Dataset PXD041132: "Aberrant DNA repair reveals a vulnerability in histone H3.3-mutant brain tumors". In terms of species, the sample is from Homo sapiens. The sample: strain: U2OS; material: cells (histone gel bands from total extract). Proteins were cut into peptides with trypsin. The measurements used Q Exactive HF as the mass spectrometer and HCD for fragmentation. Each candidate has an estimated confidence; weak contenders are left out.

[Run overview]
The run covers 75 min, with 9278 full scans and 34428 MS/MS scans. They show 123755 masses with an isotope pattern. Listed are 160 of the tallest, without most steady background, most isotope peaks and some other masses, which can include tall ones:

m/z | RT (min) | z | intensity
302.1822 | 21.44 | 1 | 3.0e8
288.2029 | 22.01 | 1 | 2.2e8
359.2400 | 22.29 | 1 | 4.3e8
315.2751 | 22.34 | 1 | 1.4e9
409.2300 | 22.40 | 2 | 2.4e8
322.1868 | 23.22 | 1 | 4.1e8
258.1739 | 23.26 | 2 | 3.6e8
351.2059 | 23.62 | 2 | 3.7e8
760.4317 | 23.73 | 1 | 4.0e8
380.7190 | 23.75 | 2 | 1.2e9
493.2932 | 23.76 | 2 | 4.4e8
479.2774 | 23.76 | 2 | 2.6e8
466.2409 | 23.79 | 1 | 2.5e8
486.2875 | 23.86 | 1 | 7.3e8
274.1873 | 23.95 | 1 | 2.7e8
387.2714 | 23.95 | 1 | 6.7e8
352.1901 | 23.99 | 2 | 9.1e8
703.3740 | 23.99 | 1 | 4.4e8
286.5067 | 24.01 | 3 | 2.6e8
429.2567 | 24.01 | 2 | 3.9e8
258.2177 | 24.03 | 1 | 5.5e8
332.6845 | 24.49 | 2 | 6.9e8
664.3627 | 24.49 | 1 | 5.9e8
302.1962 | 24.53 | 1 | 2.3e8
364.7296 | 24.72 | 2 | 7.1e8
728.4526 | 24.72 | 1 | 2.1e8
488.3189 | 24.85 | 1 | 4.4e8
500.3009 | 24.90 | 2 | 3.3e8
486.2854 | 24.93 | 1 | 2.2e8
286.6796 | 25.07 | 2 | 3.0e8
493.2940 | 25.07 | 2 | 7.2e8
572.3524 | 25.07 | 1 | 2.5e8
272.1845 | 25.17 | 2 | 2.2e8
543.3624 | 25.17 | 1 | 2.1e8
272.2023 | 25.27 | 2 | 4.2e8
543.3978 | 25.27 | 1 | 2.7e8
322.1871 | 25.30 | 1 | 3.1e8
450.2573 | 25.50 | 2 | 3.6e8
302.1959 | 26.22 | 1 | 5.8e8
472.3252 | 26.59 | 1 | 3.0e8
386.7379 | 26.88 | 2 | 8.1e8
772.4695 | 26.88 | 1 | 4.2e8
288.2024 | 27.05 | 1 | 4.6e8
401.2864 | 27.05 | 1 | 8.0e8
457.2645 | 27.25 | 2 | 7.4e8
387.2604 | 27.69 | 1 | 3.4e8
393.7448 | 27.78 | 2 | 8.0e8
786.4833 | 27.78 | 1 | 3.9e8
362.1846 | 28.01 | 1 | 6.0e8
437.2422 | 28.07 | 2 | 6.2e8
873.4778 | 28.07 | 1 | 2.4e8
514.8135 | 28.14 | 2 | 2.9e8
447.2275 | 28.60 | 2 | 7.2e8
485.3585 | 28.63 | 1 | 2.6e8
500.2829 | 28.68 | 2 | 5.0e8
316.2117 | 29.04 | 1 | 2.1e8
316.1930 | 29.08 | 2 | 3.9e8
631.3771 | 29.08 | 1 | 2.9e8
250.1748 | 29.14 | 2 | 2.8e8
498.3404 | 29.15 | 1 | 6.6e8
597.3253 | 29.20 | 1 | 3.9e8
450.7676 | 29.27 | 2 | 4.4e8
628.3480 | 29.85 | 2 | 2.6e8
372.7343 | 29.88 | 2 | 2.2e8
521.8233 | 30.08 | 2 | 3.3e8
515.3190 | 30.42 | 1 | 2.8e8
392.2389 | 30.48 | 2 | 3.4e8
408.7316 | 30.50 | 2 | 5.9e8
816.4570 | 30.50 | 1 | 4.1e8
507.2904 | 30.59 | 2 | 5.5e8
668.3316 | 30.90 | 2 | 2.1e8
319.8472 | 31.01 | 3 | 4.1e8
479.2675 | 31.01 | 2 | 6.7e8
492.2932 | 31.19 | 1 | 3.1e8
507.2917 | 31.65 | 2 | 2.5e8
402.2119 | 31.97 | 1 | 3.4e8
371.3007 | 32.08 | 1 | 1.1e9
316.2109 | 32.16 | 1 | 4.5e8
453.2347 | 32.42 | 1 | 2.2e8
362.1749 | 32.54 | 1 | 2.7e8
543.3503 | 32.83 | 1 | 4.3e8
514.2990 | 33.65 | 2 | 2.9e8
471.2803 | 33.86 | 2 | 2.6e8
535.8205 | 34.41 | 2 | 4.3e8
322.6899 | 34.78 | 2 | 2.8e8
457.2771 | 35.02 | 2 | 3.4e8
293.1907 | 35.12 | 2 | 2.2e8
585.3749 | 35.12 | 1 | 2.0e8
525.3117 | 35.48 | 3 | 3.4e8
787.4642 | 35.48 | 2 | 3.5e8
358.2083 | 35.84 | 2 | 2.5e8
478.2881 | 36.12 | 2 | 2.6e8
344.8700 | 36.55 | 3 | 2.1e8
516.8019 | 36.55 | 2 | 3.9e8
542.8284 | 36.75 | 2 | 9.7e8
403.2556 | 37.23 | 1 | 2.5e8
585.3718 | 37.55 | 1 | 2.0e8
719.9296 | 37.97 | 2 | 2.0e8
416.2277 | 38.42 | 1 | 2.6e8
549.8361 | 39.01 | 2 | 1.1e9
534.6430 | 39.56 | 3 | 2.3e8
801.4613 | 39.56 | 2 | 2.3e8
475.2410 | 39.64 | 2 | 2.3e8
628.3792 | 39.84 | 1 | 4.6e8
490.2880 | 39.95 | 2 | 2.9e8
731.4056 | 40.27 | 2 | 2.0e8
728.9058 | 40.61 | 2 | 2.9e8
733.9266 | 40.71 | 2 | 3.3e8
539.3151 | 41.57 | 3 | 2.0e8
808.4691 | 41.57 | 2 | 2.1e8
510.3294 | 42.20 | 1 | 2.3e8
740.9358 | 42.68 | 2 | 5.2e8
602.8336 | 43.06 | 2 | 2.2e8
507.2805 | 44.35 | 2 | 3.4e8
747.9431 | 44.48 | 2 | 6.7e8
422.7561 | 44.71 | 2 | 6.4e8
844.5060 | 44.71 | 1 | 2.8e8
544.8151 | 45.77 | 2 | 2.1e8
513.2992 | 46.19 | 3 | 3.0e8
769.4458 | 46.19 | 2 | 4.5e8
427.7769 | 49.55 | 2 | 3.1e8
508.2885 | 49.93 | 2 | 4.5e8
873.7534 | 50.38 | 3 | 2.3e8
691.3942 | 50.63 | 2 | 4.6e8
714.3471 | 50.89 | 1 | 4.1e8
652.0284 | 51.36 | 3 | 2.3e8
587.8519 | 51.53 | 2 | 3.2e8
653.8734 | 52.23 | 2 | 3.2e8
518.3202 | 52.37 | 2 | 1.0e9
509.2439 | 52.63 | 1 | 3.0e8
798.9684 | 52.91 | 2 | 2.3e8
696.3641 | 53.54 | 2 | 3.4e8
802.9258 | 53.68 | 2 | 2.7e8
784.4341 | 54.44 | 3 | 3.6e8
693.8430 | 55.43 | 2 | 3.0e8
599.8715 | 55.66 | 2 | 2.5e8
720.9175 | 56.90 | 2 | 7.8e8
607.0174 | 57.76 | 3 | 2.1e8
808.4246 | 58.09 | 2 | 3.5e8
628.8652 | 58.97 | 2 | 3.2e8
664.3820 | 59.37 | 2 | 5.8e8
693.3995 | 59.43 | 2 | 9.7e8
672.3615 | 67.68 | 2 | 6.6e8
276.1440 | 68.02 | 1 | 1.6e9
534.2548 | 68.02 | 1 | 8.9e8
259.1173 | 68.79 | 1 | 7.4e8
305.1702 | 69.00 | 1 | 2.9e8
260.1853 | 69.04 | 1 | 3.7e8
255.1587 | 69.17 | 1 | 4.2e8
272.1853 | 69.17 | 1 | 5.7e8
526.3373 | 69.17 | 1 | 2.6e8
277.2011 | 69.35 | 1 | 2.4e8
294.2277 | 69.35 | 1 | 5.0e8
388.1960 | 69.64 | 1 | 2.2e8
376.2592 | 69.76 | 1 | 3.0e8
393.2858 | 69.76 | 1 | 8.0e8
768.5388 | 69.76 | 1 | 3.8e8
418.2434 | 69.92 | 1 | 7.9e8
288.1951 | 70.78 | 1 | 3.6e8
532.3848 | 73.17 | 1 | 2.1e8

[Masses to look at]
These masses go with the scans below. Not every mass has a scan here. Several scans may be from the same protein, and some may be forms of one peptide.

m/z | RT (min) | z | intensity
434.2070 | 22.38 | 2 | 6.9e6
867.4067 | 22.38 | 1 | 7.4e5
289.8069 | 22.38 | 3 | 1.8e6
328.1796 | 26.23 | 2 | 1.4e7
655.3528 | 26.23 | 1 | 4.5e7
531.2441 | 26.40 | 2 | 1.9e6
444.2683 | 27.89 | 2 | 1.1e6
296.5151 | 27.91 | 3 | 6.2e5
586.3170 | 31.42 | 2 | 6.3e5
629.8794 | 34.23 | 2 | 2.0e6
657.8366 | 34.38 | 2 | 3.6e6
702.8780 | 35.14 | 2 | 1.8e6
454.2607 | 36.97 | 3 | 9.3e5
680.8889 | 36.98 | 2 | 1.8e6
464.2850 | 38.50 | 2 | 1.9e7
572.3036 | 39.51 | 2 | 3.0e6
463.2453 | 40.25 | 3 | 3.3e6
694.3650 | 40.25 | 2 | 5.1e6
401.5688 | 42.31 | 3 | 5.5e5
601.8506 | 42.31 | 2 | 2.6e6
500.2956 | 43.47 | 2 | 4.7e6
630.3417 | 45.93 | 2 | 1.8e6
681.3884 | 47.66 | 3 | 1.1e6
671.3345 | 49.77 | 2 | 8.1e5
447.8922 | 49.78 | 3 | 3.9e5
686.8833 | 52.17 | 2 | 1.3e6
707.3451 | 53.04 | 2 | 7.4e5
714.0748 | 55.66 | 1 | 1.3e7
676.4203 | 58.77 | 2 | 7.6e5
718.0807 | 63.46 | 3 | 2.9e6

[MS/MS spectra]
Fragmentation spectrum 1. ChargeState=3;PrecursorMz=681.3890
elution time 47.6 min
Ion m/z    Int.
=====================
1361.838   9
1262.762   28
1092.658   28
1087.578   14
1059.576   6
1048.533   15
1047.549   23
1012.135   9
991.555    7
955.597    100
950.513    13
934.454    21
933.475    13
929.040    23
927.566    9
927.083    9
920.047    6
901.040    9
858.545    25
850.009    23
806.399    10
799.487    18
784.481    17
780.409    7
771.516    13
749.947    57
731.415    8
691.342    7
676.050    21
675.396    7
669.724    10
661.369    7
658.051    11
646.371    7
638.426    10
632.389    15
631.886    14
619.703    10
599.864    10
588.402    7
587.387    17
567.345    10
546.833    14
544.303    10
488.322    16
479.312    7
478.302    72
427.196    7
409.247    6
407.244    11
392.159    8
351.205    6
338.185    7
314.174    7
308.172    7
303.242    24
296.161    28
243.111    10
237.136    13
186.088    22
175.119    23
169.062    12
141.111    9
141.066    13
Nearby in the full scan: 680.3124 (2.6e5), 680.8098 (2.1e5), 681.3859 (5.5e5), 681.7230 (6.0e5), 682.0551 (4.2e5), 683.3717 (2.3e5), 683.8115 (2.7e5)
Possible sequences: {"ANGTTVHVGIHPSK[Propionyl]VVITR": "90%"}
Source protein: Ribosomal protein uL24-like (RPL26L1, Q9UNX3) (or a close relative)
Fragment assignments:
169.062  b2-NH3
175.119  y1
186.088  b2
237.136  int VH
243.111  b3
308.172  int GIH
338.185  int TVH
407.244  int HVGI
427.196  b5-H2O
478.302  y8++
488.322  y4
546.833  y9++
587.387  y5
619.703  y17+++
631.886  y11++
632.389  y11++ iso1
675.396  precursor-H2O+++
749.947  y13++
771.516  y6
780.409  b8
799.487  y14++
850.009  y15++
858.545  y7
920.047  y17-H2O++
929.040  y17++
933.475  b10-NH3
950.513  b10
955.597  y8
1059.576  a11
1087.578  b11
1092.658  y9
1262.762  y11
1361.838  y12

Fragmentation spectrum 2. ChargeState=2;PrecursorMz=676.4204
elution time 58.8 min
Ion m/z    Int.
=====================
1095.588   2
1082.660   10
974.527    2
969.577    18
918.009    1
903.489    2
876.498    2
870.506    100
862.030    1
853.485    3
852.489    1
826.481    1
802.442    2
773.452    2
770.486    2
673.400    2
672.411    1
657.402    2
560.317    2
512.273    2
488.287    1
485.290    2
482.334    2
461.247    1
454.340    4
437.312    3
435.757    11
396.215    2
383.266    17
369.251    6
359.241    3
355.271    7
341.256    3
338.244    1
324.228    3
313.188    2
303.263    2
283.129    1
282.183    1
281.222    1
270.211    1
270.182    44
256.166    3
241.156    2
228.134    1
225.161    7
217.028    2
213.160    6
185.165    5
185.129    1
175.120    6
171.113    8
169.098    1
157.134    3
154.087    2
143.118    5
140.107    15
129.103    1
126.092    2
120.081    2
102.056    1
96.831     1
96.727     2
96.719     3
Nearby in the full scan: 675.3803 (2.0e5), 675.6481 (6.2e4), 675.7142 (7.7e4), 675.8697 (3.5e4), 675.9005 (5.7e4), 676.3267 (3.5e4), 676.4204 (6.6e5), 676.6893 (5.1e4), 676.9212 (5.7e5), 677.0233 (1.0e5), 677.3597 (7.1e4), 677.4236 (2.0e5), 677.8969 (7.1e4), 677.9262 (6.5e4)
Possible sequences: {"GLVLVPTK[Propionyl]ELAR": "90%"}
Source protein: Probable ATP-dependent RNA helicase DDX56 (DDX56, Q9NY93)
Fragment assignments:
102.056  imm(E)
143.118  a2
157.134  int LA-CO
171.113  b2
175.120  y1
185.129  int LA
185.165  int LV-CO
213.160  int LV
270.182  b3
355.271  a4
359.241  y3
383.266  b4
435.757  y7++
454.340  a5
482.334  b5
485.290  y8++
488.287  y4
512.273  int PTK[Propionyl]E
672.411  y5
773.452  y6
852.489  y7-H2O
853.485  y7-NH3
870.506  y7
969.577  y8
1082.660  y9

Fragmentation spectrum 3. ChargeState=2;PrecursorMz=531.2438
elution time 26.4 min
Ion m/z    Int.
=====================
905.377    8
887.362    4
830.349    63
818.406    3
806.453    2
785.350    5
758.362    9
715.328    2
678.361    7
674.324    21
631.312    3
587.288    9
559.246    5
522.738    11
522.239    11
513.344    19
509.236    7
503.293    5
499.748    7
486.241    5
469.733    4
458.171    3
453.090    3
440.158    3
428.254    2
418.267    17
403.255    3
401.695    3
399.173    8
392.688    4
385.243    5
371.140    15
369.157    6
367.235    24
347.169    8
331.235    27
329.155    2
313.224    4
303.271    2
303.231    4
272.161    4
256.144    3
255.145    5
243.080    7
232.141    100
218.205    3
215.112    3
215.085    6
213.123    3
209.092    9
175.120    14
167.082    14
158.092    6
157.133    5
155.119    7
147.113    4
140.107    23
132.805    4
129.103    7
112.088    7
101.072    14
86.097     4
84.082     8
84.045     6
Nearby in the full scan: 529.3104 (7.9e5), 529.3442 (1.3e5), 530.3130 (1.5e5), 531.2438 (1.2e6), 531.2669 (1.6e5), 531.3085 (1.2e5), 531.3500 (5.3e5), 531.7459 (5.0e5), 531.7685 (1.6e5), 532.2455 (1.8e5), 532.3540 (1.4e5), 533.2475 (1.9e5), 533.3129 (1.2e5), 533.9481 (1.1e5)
Possible sequences: {"[Gln->pyro-Glu]-QMQSTRDGR": "80%", "something else": "20%"}
Source protein: Eukaryotic translation initiation factor 3 subunit E (EIF3E, P60228), if the peptide is right
Fragment assignments:
84.045  a1
101.072  imm(Q)
112.088  imm(R-NH3)
158.092  y1-NH3
175.120  y1
215.085  a2
215.112  y2-NH3
232.141  y2
243.080  b2
329.155  y3-H2O
347.169  y3
371.140  b3
401.695  y7-NH3++
440.158  b4-H2O
458.171  b4
486.241  y4-NH3
522.239  precursor-H2O++
522.738  precursor-H2O++ iso1
587.288  y5-NH3
674.324  y6-NH3
715.328  b6
830.349  b7
887.362  b8

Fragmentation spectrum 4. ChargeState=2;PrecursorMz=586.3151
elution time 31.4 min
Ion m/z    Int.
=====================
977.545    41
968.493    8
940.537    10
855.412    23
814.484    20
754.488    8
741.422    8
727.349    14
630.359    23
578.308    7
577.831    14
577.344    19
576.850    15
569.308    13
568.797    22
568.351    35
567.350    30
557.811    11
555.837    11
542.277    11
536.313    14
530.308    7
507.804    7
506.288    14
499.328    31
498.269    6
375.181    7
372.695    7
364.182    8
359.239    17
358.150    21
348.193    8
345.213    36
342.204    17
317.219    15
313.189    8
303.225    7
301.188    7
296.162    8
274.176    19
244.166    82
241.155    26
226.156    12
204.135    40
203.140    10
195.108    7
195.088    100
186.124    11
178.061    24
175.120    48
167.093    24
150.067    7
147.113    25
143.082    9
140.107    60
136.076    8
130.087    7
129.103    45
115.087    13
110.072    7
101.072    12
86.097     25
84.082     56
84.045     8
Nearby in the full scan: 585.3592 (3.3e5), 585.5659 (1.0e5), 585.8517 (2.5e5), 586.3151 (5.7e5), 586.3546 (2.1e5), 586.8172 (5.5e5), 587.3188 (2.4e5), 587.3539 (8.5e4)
Possible sequences: {"GHYK[Propionyl]GQQIGK": "90%"}
Source protein: Ribosomal protein uL24-like (RPL26L1, Q9UNX3) (or a close relative)
Fragment assignments:
84.045  imm(Q-NH3)
84.082  imm(K-NH3)
86.097  imm(L/I)
101.072  imm(Q)
110.072  imm(H)
129.103  y1-H2O
130.087  y1-NH3
136.076  imm(Y)
147.113  y1
167.093  a2
186.124  y2-H2O
195.088  b2
204.135  y2
317.219  y3
358.150  b3
364.182  b6++
498.269  int K[Propionyl]GQQ
542.277  b4
557.811  y9++
630.359  y6
727.349  b6
814.484  y7
855.412  b7
968.493  b8
977.545  y8

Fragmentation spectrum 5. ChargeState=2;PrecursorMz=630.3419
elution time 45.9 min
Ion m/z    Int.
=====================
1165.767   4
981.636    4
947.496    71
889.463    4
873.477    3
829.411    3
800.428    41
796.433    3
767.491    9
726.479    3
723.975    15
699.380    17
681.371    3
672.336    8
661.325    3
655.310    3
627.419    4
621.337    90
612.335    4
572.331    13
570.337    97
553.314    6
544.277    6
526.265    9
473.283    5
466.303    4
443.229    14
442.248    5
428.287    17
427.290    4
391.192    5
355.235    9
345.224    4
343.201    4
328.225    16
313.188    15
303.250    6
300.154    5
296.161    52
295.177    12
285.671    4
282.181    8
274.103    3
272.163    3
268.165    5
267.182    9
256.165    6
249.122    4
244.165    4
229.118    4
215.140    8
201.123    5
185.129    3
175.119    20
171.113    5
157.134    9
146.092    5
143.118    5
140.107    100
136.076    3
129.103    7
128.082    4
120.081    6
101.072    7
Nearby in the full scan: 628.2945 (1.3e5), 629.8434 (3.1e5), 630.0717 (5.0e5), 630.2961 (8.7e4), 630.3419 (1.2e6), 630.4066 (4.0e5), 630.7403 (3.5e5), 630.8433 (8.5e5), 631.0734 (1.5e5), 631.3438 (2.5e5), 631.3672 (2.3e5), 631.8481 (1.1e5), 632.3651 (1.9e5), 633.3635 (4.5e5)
Possible sequences: {"QK[Propionyl]FTEPGAGLR": "90%"}
Source protein: Leucine-rich repeat-containing protein 42 (LRRC42, Q9Y546)
Fragment assignments:
101.072  a1
120.081  imm(F)
143.118  int GL-CO
171.113  int GL
175.119  y1
249.122  int FT
285.671  y6++
295.177  b2-H2O
296.161  b2-NH3
313.188  b2
345.224  y3
442.248  b3-H2O
443.229  b3-NH3
473.283  y5
544.277  b4-NH3
553.314  y6-NH3
570.337  y6
621.337  precursor-H2O++
672.336  b5-H2O
681.371  y7-H2O
699.380  y7
800.428  y8
947.496  y9

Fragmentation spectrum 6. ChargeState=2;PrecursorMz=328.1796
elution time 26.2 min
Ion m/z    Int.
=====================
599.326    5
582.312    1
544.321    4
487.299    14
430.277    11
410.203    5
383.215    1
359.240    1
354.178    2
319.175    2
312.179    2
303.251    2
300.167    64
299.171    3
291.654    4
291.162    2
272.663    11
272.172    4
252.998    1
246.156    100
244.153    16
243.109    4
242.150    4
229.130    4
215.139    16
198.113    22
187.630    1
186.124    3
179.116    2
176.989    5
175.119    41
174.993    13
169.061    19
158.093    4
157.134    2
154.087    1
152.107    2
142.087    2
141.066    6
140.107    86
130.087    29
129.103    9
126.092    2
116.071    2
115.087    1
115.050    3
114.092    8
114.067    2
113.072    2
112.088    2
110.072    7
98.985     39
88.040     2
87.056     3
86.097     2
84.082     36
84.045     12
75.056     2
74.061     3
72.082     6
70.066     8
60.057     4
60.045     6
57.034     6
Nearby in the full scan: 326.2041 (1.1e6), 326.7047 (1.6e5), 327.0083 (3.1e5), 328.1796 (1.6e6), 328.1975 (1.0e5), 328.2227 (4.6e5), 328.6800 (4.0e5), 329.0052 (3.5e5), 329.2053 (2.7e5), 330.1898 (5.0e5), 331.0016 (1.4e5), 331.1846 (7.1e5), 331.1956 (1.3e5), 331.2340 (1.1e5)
Possible sequences: {"[Gln->pyro-Glu]-QGGIAAR": "95%"}
Source protein: Glutamate receptor-interacting protein 1 (GRIP1, Q9Y3R0)
Fragment assignments:
84.045  a1
86.097  imm(L/I)
87.056  int GG-CO
112.088  imm(R-NH3)
115.050  int GG
141.066  a2
158.093  y1-NH3
169.061  b2
175.119  y1
229.130  y2-NH3
242.150  int GIA
244.153  y5++
246.156  y2
272.663  y6++
299.171  int GGIA
300.167  y3-NH3
319.175  precursor-H2O++
410.203  b5
430.277  y4
487.299  y5
544.321  y6

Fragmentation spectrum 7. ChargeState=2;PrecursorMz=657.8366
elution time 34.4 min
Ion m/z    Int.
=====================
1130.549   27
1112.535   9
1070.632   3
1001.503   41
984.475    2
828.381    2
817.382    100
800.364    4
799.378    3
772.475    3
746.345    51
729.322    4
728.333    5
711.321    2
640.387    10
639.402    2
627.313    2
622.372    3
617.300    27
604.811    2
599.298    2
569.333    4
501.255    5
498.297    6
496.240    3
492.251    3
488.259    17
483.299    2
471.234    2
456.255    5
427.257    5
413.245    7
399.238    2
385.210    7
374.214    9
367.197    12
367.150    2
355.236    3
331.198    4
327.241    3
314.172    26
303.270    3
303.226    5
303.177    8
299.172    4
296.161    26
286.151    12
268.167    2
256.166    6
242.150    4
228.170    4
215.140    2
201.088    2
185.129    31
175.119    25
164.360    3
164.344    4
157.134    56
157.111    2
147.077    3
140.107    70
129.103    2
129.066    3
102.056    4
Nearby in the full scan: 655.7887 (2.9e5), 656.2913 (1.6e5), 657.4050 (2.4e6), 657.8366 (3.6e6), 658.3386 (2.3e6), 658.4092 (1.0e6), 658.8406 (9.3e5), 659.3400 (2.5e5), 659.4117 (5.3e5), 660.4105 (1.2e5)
Possible sequences: {"ALEK[Propionyl]AEENAQR": "90%"}
Source protein: Protein-lysine N-trimethyltransferase SMYD5 (SMYD5, Q6GMV2)
Fragment assignments:
102.056  imm(E)
157.134  a2
175.119  y1
185.129  b2
201.088  int AE
228.170  int K[Propionyl]A-CO
256.166  int K[Propionyl]A
286.151  y2-NH3
296.161  b3-H2O
303.177  y2
314.172  b3
367.197  int EK[Propionyl]A-H2O
374.214  y3
385.210  int EK[Propionyl]A
427.257  int LEK[Propionyl]
471.234  b8++
488.259  y4
492.251  y8-H2O++
498.297  b4
501.255  y8++
569.333  b5
617.300  y5
728.333  y6-H2O
729.322  y6-NH3
746.345  y6
799.378  y7-H2O
817.382  y7
984.475  y8-NH3
1001.503  y8
1112.535  y9-H2O
1130.549  y9

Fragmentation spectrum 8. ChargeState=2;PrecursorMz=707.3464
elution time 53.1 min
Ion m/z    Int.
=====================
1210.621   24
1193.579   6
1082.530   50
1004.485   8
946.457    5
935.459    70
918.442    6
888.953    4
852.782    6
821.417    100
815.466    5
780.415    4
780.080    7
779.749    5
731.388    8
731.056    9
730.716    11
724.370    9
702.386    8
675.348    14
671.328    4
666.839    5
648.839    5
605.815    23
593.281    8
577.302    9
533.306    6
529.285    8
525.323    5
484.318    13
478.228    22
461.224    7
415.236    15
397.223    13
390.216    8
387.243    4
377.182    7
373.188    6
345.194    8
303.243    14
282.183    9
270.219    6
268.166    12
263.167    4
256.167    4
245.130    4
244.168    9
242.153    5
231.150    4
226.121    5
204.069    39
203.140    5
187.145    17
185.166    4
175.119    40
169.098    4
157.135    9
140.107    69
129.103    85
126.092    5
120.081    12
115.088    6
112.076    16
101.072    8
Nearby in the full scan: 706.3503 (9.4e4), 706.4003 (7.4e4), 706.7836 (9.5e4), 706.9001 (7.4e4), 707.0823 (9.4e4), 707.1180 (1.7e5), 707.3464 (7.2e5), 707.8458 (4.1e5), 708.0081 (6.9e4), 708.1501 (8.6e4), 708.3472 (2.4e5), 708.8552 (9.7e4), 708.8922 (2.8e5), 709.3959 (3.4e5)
Possible sequences: {"M[Oxidation]K[Propionyl]FNPFVTSDR": "90%"}
Source protein: Ribosomal protein uL24-like (RPL26L1, Q9UNX3) (or a close relative)
Fragment assignments:
120.081  imm(F)
175.119  y1
268.166  b2-CH4SO
377.182  y3
415.236  b3-CH4SO
461.224  b3-H2O
478.228  y4
577.302  y5
593.281  b4
675.348  precursor-CH4SO++
724.370  y6
821.417  y7
918.442  b7-H2O
935.459  y8
1082.530  y9

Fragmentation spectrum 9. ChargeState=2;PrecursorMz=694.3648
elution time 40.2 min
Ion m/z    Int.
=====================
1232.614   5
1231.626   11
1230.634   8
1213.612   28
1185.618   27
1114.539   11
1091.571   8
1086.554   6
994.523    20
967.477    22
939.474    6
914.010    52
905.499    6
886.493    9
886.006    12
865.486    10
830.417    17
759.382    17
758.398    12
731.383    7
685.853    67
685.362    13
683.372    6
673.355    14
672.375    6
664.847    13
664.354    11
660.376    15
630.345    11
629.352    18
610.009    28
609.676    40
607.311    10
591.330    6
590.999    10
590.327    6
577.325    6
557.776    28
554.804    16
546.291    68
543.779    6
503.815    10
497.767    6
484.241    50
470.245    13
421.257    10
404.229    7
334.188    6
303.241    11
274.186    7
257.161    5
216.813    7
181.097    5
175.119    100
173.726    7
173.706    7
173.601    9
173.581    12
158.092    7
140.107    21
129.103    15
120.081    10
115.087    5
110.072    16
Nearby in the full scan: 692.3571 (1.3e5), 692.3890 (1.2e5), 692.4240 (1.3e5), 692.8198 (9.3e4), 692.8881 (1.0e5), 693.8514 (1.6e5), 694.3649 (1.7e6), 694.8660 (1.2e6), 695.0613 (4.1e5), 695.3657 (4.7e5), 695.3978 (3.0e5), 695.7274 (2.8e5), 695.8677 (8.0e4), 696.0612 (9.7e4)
Possible sequences: {"[Gln->pyro-Glu]-QPAPPREAHFVR": "99%"}
Source protein: Large ribosomal subunit protein eL21 (RPL21, P46778)
Fragment assignments:
110.072  imm(H)
120.081  imm(F)
158.092  y1-NH3
175.119  y1
181.097  a2
257.161  y2-NH3
274.186  y2
404.229  y3-NH3
421.257  y3
484.241  b9++
497.767  y8-NH3++
546.291  y9-NH3++
554.804  y9++
557.776  b10++
590.327  y10++
607.311  b11++
629.352  y5
685.362  precursor-H2O++
685.853  precursor-NH3++
731.383  a7
758.398  y6
759.382  b7
830.417  b8
939.474  a9
967.477  b9
994.523  y8-NH3
1086.554  a10
1091.571  y9-NH3
1114.539  b10
1185.618  a11
1213.612  b11

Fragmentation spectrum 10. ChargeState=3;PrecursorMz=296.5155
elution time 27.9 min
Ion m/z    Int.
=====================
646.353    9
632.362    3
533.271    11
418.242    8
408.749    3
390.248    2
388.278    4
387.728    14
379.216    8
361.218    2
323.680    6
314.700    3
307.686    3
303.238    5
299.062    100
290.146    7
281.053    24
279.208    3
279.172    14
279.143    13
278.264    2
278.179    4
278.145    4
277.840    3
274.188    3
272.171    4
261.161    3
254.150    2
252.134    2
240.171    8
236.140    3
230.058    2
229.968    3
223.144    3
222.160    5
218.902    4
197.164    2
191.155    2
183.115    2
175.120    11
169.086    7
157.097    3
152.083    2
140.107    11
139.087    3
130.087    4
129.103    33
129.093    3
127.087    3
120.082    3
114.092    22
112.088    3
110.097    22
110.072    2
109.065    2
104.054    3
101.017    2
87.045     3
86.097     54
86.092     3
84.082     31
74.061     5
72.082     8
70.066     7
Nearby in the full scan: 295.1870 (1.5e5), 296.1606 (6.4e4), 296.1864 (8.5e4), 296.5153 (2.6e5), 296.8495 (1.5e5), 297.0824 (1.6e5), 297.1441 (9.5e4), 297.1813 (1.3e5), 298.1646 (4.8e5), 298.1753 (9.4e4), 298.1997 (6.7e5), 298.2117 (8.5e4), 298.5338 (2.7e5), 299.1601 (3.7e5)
Possible sequences: {"LKLDKDR": "99%"}
Source protein: Ribosomal protein uL24-like (RPL26L1, Q9UNX3) (or a close relative)
Fragment assignments:
84.082  imm(K-NH3)
86.097  imm(L/I)
112.088  imm(R-NH3)
175.120  y1
290.146  y2
323.680  y5++
379.216  y6-NH3++
387.728  y6++
418.242  y3
533.271  y4
646.353  y5

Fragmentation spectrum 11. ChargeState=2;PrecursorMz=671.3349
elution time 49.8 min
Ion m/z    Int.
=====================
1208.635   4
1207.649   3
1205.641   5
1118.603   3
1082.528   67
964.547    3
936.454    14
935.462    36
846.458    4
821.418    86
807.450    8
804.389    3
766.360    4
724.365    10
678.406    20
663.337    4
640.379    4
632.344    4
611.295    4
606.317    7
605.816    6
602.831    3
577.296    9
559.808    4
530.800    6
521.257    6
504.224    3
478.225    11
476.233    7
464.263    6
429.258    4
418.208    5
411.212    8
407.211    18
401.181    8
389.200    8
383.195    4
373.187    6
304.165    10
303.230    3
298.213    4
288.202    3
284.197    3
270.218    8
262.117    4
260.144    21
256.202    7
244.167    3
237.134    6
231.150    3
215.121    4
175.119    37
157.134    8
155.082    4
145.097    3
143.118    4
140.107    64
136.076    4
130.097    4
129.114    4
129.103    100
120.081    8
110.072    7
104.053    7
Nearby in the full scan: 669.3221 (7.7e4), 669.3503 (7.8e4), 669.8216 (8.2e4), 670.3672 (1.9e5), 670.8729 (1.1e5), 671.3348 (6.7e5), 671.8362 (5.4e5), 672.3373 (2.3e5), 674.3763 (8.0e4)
Compared with scan 8, this peptide measures about 72.02 Da lighter. Recurring here: scan 8's y1, y4, y5, y6, y7, y8 and y9. Moved by the same mass: scan 8's b4 to 521.257.
Possible sequences: {"MKFNPFVTSDR": "99%"}
Source protein: Ribosomal protein uL24-like (RPL26L1, Q9UNX3) (or a close relative)
Fragment assignments:
104.053  imm(M)
120.081  imm(F)
129.114  imm(R)
175.119  y1
260.144  b2
262.117  int FN
383.195  b6++
389.200  b3-H2O
407.211  b3
411.212  y7++
478.225  y4
504.224  b4-NH3
521.257  b4
577.296  y5
605.816  y10++
606.317  y10++ iso1
724.365  y6
804.389  y7-NH3
821.418  y7
935.462  y8
1082.528  y9

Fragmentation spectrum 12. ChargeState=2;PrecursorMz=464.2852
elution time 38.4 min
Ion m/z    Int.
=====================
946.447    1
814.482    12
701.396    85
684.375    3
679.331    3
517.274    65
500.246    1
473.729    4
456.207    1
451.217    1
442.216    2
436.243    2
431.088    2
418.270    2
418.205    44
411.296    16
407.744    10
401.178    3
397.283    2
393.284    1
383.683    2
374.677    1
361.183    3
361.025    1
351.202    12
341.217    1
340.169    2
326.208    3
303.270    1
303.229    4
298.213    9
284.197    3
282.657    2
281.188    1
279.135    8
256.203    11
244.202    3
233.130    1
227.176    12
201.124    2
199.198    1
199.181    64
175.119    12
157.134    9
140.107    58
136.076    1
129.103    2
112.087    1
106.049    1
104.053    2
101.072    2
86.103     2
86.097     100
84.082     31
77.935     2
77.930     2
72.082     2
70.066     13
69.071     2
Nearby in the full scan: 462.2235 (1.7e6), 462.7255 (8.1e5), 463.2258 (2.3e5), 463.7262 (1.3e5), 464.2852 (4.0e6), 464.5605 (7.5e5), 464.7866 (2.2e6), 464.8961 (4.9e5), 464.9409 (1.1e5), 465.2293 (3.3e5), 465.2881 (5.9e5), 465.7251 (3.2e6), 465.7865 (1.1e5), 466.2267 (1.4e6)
Possible sequences: {"LLAIDNIR": "85%", "something else": "15%"}
Source protein: Glutamate receptor-interacting protein 1 (GRIP1, Q9Y3R0) (or a close relative)
Fragment assignments:
86.097  imm(L/I)
112.087  imm(R-NH3)
175.119  y1
199.181  a2
227.176  b2
298.213  b3
351.202  y6++
393.284  b4-H2O
407.744  y7++
411.296  b4
500.246  y4-NH3
517.274  y4
684.375  y6-NH3
701.396  y6
814.482  y7

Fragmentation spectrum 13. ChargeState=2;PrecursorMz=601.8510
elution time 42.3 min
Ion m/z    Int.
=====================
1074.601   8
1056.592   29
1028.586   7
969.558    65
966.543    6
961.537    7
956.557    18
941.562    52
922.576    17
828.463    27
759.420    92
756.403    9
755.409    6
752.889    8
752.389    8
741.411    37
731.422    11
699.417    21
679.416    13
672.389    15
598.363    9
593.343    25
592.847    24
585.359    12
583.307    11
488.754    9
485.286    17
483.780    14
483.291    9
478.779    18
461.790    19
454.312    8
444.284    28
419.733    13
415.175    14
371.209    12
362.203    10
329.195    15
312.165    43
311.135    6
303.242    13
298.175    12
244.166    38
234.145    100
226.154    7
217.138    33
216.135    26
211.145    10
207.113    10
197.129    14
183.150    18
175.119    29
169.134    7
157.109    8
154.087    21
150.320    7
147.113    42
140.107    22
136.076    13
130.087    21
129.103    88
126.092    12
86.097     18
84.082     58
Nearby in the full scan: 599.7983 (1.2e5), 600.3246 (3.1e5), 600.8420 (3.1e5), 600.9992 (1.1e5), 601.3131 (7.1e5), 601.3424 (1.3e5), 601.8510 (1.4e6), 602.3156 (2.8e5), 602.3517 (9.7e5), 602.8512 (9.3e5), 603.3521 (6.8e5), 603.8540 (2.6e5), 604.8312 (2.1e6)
Possible sequences: {"RK[Propionyl]IMSSPLSK": "90%"}
Source protein: Ribosomal protein uL24-like (RPL26L1, Q9UNX3) (or a close relative)
Fragment assignments:
84.082  imm(K-NH3)
86.097  imm(L/I)
129.103  y1-H2O
130.087  y1-NH3
147.113  y1
183.150  int PL-CO
211.145  int PL
216.135  y2-H2O
234.145  y2
298.175  int SPL
371.209  b6-H2O++
419.733  b7-H2O++
444.284  y4
454.312  b3
485.286  b8++
585.359  b4
592.847  precursor-H2O++
593.343  precursor-NH3++
672.389  b5
731.422  a6
741.411  b6-H2O
759.420  b6
941.562  a8
969.558  b8
1028.586  y9-H2O
1056.592  b9

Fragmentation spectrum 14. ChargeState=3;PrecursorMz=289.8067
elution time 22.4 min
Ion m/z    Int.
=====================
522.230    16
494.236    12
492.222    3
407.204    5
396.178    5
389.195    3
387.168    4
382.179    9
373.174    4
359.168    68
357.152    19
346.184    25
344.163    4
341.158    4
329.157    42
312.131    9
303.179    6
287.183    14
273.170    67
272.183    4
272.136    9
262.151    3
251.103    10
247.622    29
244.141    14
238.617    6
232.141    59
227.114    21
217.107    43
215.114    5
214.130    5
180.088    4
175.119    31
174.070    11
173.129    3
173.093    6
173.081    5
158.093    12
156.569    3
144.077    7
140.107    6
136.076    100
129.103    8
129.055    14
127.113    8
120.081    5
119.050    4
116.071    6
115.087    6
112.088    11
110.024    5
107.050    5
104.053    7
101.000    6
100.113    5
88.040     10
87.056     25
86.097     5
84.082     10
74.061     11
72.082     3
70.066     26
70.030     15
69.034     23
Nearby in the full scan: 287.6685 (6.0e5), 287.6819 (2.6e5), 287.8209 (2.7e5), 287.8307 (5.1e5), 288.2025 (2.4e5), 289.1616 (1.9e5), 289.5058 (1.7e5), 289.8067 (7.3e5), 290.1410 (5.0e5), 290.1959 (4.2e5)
Possible sequences: {"SRDYNGR": "98%"}
Source protein: RNA-binding protein 3 (RBM3, P98179)
Fragment assignments:
87.056  imm(N)
88.040  imm(D)
112.088  imm(R-NH3)
136.076  imm(Y)
158.093  y1-NH3
175.119  y1
180.088  b3++
214.130  y2-H2O
215.114  y2-NH3
227.114  b2-NH3
232.141  y2
244.141  b2
272.136  int RD
329.157  y3-NH3
341.158  b3-H2O
346.184  y3
359.168  b3
382.179  y6-NH3++
492.222  y4-NH3
494.236  a4
522.230  b4

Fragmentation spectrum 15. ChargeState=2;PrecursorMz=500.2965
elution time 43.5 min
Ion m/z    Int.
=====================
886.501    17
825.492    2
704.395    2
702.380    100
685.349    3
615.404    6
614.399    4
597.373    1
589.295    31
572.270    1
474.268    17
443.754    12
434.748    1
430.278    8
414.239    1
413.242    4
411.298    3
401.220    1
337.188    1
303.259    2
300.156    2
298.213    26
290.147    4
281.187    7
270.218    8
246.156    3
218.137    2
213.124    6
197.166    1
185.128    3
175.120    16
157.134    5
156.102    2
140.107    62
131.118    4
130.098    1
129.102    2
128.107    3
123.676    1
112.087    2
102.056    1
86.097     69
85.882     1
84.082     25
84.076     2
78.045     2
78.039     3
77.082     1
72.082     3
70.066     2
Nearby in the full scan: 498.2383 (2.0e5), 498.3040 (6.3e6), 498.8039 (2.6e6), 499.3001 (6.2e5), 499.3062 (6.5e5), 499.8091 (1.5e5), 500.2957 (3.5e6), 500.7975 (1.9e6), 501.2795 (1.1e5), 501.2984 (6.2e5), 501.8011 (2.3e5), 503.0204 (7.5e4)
Against scan 10, this peptide measures about 112.05 Da heavier. The peaks in common include scan 10's y1 and y2. Moved by the same mass, divided by the ion's charge: scan 10's y6++ to 443.754.
Possible sequences: {"LK[Propionyl]LDK[Propionyl]DR": "90%"}
Source protein: Ribosomal protein uL24-like (RPL26L1, Q9UNX3) (or a close relative)
Fragment assignments:
86.097  imm(L/I)
112.087  imm(R-NH3)
175.120  y1
270.218  a2
281.187  b2-NH3
290.147  y2
298.213  b2
300.156  int DK[Propionyl]
411.298  b3
413.242  b6++
434.748  y6-H2O++
443.754  y6++
474.268  y3
572.270  y4-NH3
589.295  y4
685.349  y5-NH3
702.380  y5
886.501  y6

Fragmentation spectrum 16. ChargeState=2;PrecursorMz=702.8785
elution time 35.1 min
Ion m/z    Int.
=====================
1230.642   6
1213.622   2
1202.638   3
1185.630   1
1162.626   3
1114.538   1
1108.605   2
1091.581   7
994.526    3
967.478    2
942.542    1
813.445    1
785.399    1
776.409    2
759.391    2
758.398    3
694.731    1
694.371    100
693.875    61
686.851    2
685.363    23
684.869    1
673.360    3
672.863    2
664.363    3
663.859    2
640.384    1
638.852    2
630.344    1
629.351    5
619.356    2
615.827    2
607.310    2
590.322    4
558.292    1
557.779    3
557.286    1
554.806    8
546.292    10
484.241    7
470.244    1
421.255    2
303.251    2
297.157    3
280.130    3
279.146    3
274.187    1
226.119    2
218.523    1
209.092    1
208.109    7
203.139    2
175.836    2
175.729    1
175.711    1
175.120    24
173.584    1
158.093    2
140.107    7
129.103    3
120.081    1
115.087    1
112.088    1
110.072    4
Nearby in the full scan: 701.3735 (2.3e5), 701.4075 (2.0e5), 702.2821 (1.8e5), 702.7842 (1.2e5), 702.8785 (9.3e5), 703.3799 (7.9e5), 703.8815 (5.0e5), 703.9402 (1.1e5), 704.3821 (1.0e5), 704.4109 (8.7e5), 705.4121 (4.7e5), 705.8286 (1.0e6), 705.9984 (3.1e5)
Compared with scan 9, this peptide measures about 17.03 Da heavier. Recurring here: that scan's y1, y2, y3, y5, y6, y9++ and y10++. Moved by the same mass, divided by the ion's charge: that scan's b7 to 776.409, b11 to 1230.642, b11++ to 615.827.
Possible sequences: {"QPAPPREAHFVR": "99%"}
Source protein: Large ribosomal subunit protein eL21 (RPL21, P46778)
Fragment assignments:
110.072  imm(H)
112.088  imm(R-NH3)
120.081  imm(F)
158.093  y1-NH3
175.120  y1
208.109  b2-H2O
209.092  b2-NH3
226.119  b2
274.187  y2
279.146  b3-H2O
280.130  b3-NH3
297.157  b3
421.255  y3
484.241  b9-NH3++
546.292  y9-NH3++
554.806  y9++
557.286  b10-H2O++
557.779  b10-NH3++
590.322  y10++
607.310  b11-NH3++
615.827  b11++
629.351  y5
630.344  b6-NH3
638.852  y11++
693.875  precursor-H2O++
694.371  precursor-NH3++
758.398  y6
776.409  b7
967.478  b9-NH3
994.526  y8-NH3
1091.581  y9-NH3
1108.605  y9
1114.538  b10-NH3
1162.626  y10-NH3
1213.622  b11-NH3
1230.642  b11

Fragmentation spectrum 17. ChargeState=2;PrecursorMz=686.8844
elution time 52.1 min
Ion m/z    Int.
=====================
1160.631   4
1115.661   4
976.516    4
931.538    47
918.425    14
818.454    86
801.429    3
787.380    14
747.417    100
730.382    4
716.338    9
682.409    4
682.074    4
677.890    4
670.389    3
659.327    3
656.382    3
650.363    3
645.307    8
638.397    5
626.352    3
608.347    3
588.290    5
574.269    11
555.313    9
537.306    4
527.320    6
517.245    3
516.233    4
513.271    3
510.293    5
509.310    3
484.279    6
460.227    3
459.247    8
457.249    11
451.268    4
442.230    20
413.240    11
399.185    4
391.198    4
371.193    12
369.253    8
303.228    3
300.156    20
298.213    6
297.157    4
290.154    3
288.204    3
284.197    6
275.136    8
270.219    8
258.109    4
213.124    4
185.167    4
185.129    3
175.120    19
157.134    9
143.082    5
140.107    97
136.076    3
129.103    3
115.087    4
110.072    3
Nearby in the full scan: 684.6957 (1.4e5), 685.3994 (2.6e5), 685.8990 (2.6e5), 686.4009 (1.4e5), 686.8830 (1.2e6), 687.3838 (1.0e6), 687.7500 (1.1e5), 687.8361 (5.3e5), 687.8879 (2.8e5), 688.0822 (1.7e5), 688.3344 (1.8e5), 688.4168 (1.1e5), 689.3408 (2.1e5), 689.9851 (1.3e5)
Possible sequences: {"AADK[Propionyl]LAPAQYIR": "90%"}
Source protein: SNW domain-containing protein 1 (SNW1, Q13573)
Fragment assignments:
115.087  a2
136.076  imm(Y)
143.082  b2
157.134  int LA-CO
175.120  y1
185.129  int LA
258.109  b3
270.219  int K[Propionyl]L-CO
288.204  y2
297.157  int PAQ
298.213  int K[Propionyl]L
300.156  int DK[Propionyl]
369.253  int K[Propionyl]LA
371.193  int ADK[Propionyl]
413.240  int DK[Propionyl]L
442.230  b4
451.268  y3
484.279  int ADK[Propionyl]L
527.320  a5
537.306  b5-H2O
555.313  b5
608.347  b6-H2O
626.352  b6
650.363  y5
747.417  y6
801.429  y7-NH3
818.454  y7
931.538  y8
1115.661  y9

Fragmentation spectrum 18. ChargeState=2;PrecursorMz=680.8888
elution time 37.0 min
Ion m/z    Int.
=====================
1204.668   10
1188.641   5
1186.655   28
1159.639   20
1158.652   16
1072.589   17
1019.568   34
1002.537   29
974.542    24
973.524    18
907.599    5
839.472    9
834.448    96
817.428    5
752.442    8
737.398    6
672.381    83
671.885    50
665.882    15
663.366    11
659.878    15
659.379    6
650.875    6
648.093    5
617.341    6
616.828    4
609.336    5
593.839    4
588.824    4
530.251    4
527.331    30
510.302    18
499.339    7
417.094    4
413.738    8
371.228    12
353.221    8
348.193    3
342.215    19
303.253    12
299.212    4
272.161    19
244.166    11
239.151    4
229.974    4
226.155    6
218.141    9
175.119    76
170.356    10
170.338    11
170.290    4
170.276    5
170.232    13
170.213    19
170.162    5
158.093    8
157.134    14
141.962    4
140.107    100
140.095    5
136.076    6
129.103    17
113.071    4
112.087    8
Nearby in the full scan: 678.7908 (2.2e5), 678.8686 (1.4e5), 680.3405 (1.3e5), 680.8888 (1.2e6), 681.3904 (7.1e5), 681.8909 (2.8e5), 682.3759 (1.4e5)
Possible sequences: {"K[Propionyl]SVRPGASYK[Propionyl]R": "90%"}
Source protein: Periphilin-1 (PPHLN1, Q8NEY8)
Fragment assignments:
112.087  imm(R-NH3)
136.076  imm(Y)
157.134  a1
158.093  y1-NH3
175.119  y1
244.166  a2
272.161  b2
342.215  y2-NH3
348.193  int YK[Propionyl]
353.221  b3-H2O
371.228  b3
499.339  a4
510.302  b4-NH3
527.331  b4
588.824  y10++
593.839  b10++
609.336  y4
671.885  precursor-H2O++
672.381  precursor-NH3++
737.398  y6
752.442  b7
817.428  y7-NH3
834.448  y7
839.472  b8
973.524  y8-NH3
974.542  a9
1002.537  b9
1072.589  y9-NH3
1186.655  b10

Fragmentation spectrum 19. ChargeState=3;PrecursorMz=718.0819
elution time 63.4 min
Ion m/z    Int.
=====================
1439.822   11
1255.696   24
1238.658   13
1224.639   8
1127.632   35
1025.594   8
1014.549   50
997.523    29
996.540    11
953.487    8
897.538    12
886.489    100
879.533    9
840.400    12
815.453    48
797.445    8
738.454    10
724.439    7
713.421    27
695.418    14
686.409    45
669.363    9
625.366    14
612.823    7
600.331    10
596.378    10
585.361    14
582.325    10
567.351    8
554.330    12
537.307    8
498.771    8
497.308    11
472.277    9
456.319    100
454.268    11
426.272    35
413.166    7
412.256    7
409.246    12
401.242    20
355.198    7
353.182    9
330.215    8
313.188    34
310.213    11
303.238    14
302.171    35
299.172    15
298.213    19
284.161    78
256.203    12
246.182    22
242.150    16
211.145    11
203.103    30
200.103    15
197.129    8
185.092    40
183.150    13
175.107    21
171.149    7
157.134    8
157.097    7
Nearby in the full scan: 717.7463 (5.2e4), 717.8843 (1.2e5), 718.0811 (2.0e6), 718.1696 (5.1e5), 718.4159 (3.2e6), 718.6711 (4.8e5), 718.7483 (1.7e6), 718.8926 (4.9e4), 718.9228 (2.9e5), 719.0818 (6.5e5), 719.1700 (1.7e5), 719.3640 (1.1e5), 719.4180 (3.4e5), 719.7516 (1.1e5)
Possible sequences: {"TTVVAQLK[Propionyl]QLQAETEPIVK": "90%"}
Source protein: Eukaryotic translation initiation factor 3 subunit E (EIF3E, P60228)
Fragment assignments:
175.107  a2
183.150  int PI-CO
185.092  b2-H2O
200.103  int AQ
203.103  b2
211.145  int PI
242.150  int QL
246.182  y2
284.161  b3-H2O
298.213  int LK[Propionyl]
299.172  int VAQ
302.171  b3
310.213  int PIV
313.188  int K[Propionyl]Q
401.242  b4
412.256  int VAQL
426.272  int QLK[Propionyl]
454.268  b5-H2O
456.319  y4
472.277  b5
497.308  int AQLK[Propionyl]
498.771  y9-H2O++
554.330  int QLK[Propionyl]Q
567.351  y5-H2O
582.325  b6-H2O
585.361  y5
600.331  b6
625.366  b11-NH3++
686.409  y6
713.421  b7
797.445  y7-H2O
815.453  y7
879.533  b8-H2O
886.489  y8
897.538  b8
996.540  y9-H2O
997.523  y9-NH3
1014.549  y9
1025.594  b9
1127.632  y10
1238.658  y11-NH3
1255.696  y11
1439.822  y12

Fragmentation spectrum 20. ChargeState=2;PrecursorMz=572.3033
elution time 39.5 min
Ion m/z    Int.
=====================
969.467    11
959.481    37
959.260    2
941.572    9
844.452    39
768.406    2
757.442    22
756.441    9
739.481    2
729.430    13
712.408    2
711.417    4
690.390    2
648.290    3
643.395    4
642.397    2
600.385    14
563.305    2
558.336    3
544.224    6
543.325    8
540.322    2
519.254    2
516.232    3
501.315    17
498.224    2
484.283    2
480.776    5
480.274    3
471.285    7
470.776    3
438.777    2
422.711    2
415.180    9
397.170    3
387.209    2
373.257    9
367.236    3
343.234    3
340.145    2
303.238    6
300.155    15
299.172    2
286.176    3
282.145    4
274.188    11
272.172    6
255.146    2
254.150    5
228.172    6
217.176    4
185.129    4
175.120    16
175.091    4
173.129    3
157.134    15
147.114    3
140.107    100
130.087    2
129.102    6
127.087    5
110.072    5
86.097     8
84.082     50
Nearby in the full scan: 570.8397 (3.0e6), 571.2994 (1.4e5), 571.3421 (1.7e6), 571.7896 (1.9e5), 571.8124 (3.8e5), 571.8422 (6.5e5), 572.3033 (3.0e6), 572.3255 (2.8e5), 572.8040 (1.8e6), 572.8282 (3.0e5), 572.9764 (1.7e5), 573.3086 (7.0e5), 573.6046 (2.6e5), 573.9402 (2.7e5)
Possible sequences: {"K[Propionyl]DDEVQVVR": "85%", "[Propionyl]-KDDEVQVVR": "5%"}
The peaks do not settle the modification site.
Source protein: Ribosomal protein uL24-like (RPL26L1, Q9UNX3) (or a close relative)
Fragment assignments, taking the likeliest candidate:
157.134  a1
175.120  y1
274.188  y2
282.145  b2-H2O
300.155  b2
373.257  y3
397.170  b3-H2O
415.180  b3
484.283  y4-NH3
501.315  y4
516.232  a4
544.224  b4
563.305  precursor-H2O++
600.385  y5
711.417  y6-H2O
729.430  y6
844.452  y7
959.481  y8

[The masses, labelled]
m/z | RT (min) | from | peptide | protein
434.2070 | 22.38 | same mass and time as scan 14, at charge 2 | SRDYNGR | RBM3
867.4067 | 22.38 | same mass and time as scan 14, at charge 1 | SRDYNGR | RBM3
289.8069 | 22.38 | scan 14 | SRDYNGR | RBM3
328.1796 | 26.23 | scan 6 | [Gln->pyro-Glu]-QGGIAAR | GRIP1
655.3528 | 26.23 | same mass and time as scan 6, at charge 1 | [Gln->pyro-Glu]-QGGIAAR | GRIP1
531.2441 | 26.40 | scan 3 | [Gln->pyro-Glu]-QMQSTRDGR (uncertain) | EIF3E, if the peptide is right
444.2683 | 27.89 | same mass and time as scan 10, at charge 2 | LKLDKDR | RPL26L1 (or a close relative)
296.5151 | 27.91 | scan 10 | LKLDKDR | RPL26L1 (or a close relative)
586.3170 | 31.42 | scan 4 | GHYK[Propionyl]GQQIGK | RPL26L1 (or a close relative)
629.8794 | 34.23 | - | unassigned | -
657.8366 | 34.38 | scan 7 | ALEK[Propionyl]AEENAQR | SMYD5
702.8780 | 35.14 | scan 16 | QPAPPREAHFVR | RPL21
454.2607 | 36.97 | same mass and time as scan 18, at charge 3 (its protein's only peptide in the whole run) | K[Propionyl]SVRPGASYK[Propionyl]R | PPHLN1 (rests on one peptide)
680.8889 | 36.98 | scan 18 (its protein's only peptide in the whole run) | K[Propionyl]SVRPGASYK[Propionyl]R | PPHLN1 (rests on one peptide)
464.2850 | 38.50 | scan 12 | LLAIDNIR | GRIP1 (or a close relative)
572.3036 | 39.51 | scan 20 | K[Propionyl]DDEVQVVR (site uncertain) | RPL26L1 (or a close relative)
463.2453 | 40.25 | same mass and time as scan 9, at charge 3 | [Gln->pyro-Glu]-QPAPPREAHFVR | RPL21
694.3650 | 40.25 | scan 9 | [Gln->pyro-Glu]-QPAPPREAHFVR | RPL21
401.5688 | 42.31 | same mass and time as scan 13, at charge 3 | RK[Propionyl]IMSSPLSK | RPL26L1 (or a close relative)
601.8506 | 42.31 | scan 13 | RK[Propionyl]IMSSPLSK | RPL26L1 (or a close relative)
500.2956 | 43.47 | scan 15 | LK[Propionyl]LDK[Propionyl]DR | RPL26L1 (or a close relative)
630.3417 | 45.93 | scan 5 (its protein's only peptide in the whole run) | QK[Propionyl]FTEPGAGLR | LRRC42 (rests on one peptide)
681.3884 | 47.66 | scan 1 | ANGTTVHVGIHPSK[Propionyl]VVITR | RPL26L1 (or a close relative)
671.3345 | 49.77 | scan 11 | MKFNPFVTSDR | RPL26L1 (or a close relative)
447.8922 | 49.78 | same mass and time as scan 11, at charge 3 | MKFNPFVTSDR | RPL26L1 (or a close relative)
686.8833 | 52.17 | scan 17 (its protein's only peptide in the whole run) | AADK[Propionyl]LAPAQYIR | SNW1 (rests on one peptide)
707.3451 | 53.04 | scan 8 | M[Oxidation]K[Propionyl]FNPFVTSDR | RPL26L1 (or a close relative)
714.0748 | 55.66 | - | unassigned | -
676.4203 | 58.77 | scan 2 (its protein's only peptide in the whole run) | GLVLVPTK[Propionyl]ELAR | DDX56 (rests on one peptide)
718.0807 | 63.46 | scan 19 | TTVVAQLK[Propionyl]QLQAETEPIVK | EIF3E

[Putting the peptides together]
- Scans 1, 4, 8, 10, 11, 13, 15 and 20: 6 peptides of Ribosomal protein uL24-like (RPL26L1, Q9UNX3). These scans cover residues 1-11, 27-36, 51-69 and 90-115 of its 145 residues. Each could also come from a close relative.
- Scans 6 and 12: 2 peptides of Glutamate receptor-interacting protein 1 (GRIP1, Q9Y3R0). These scans cover residues 85-91 and 623-630 of its 1128 residues. 1 of the peptides could also come from a close relative.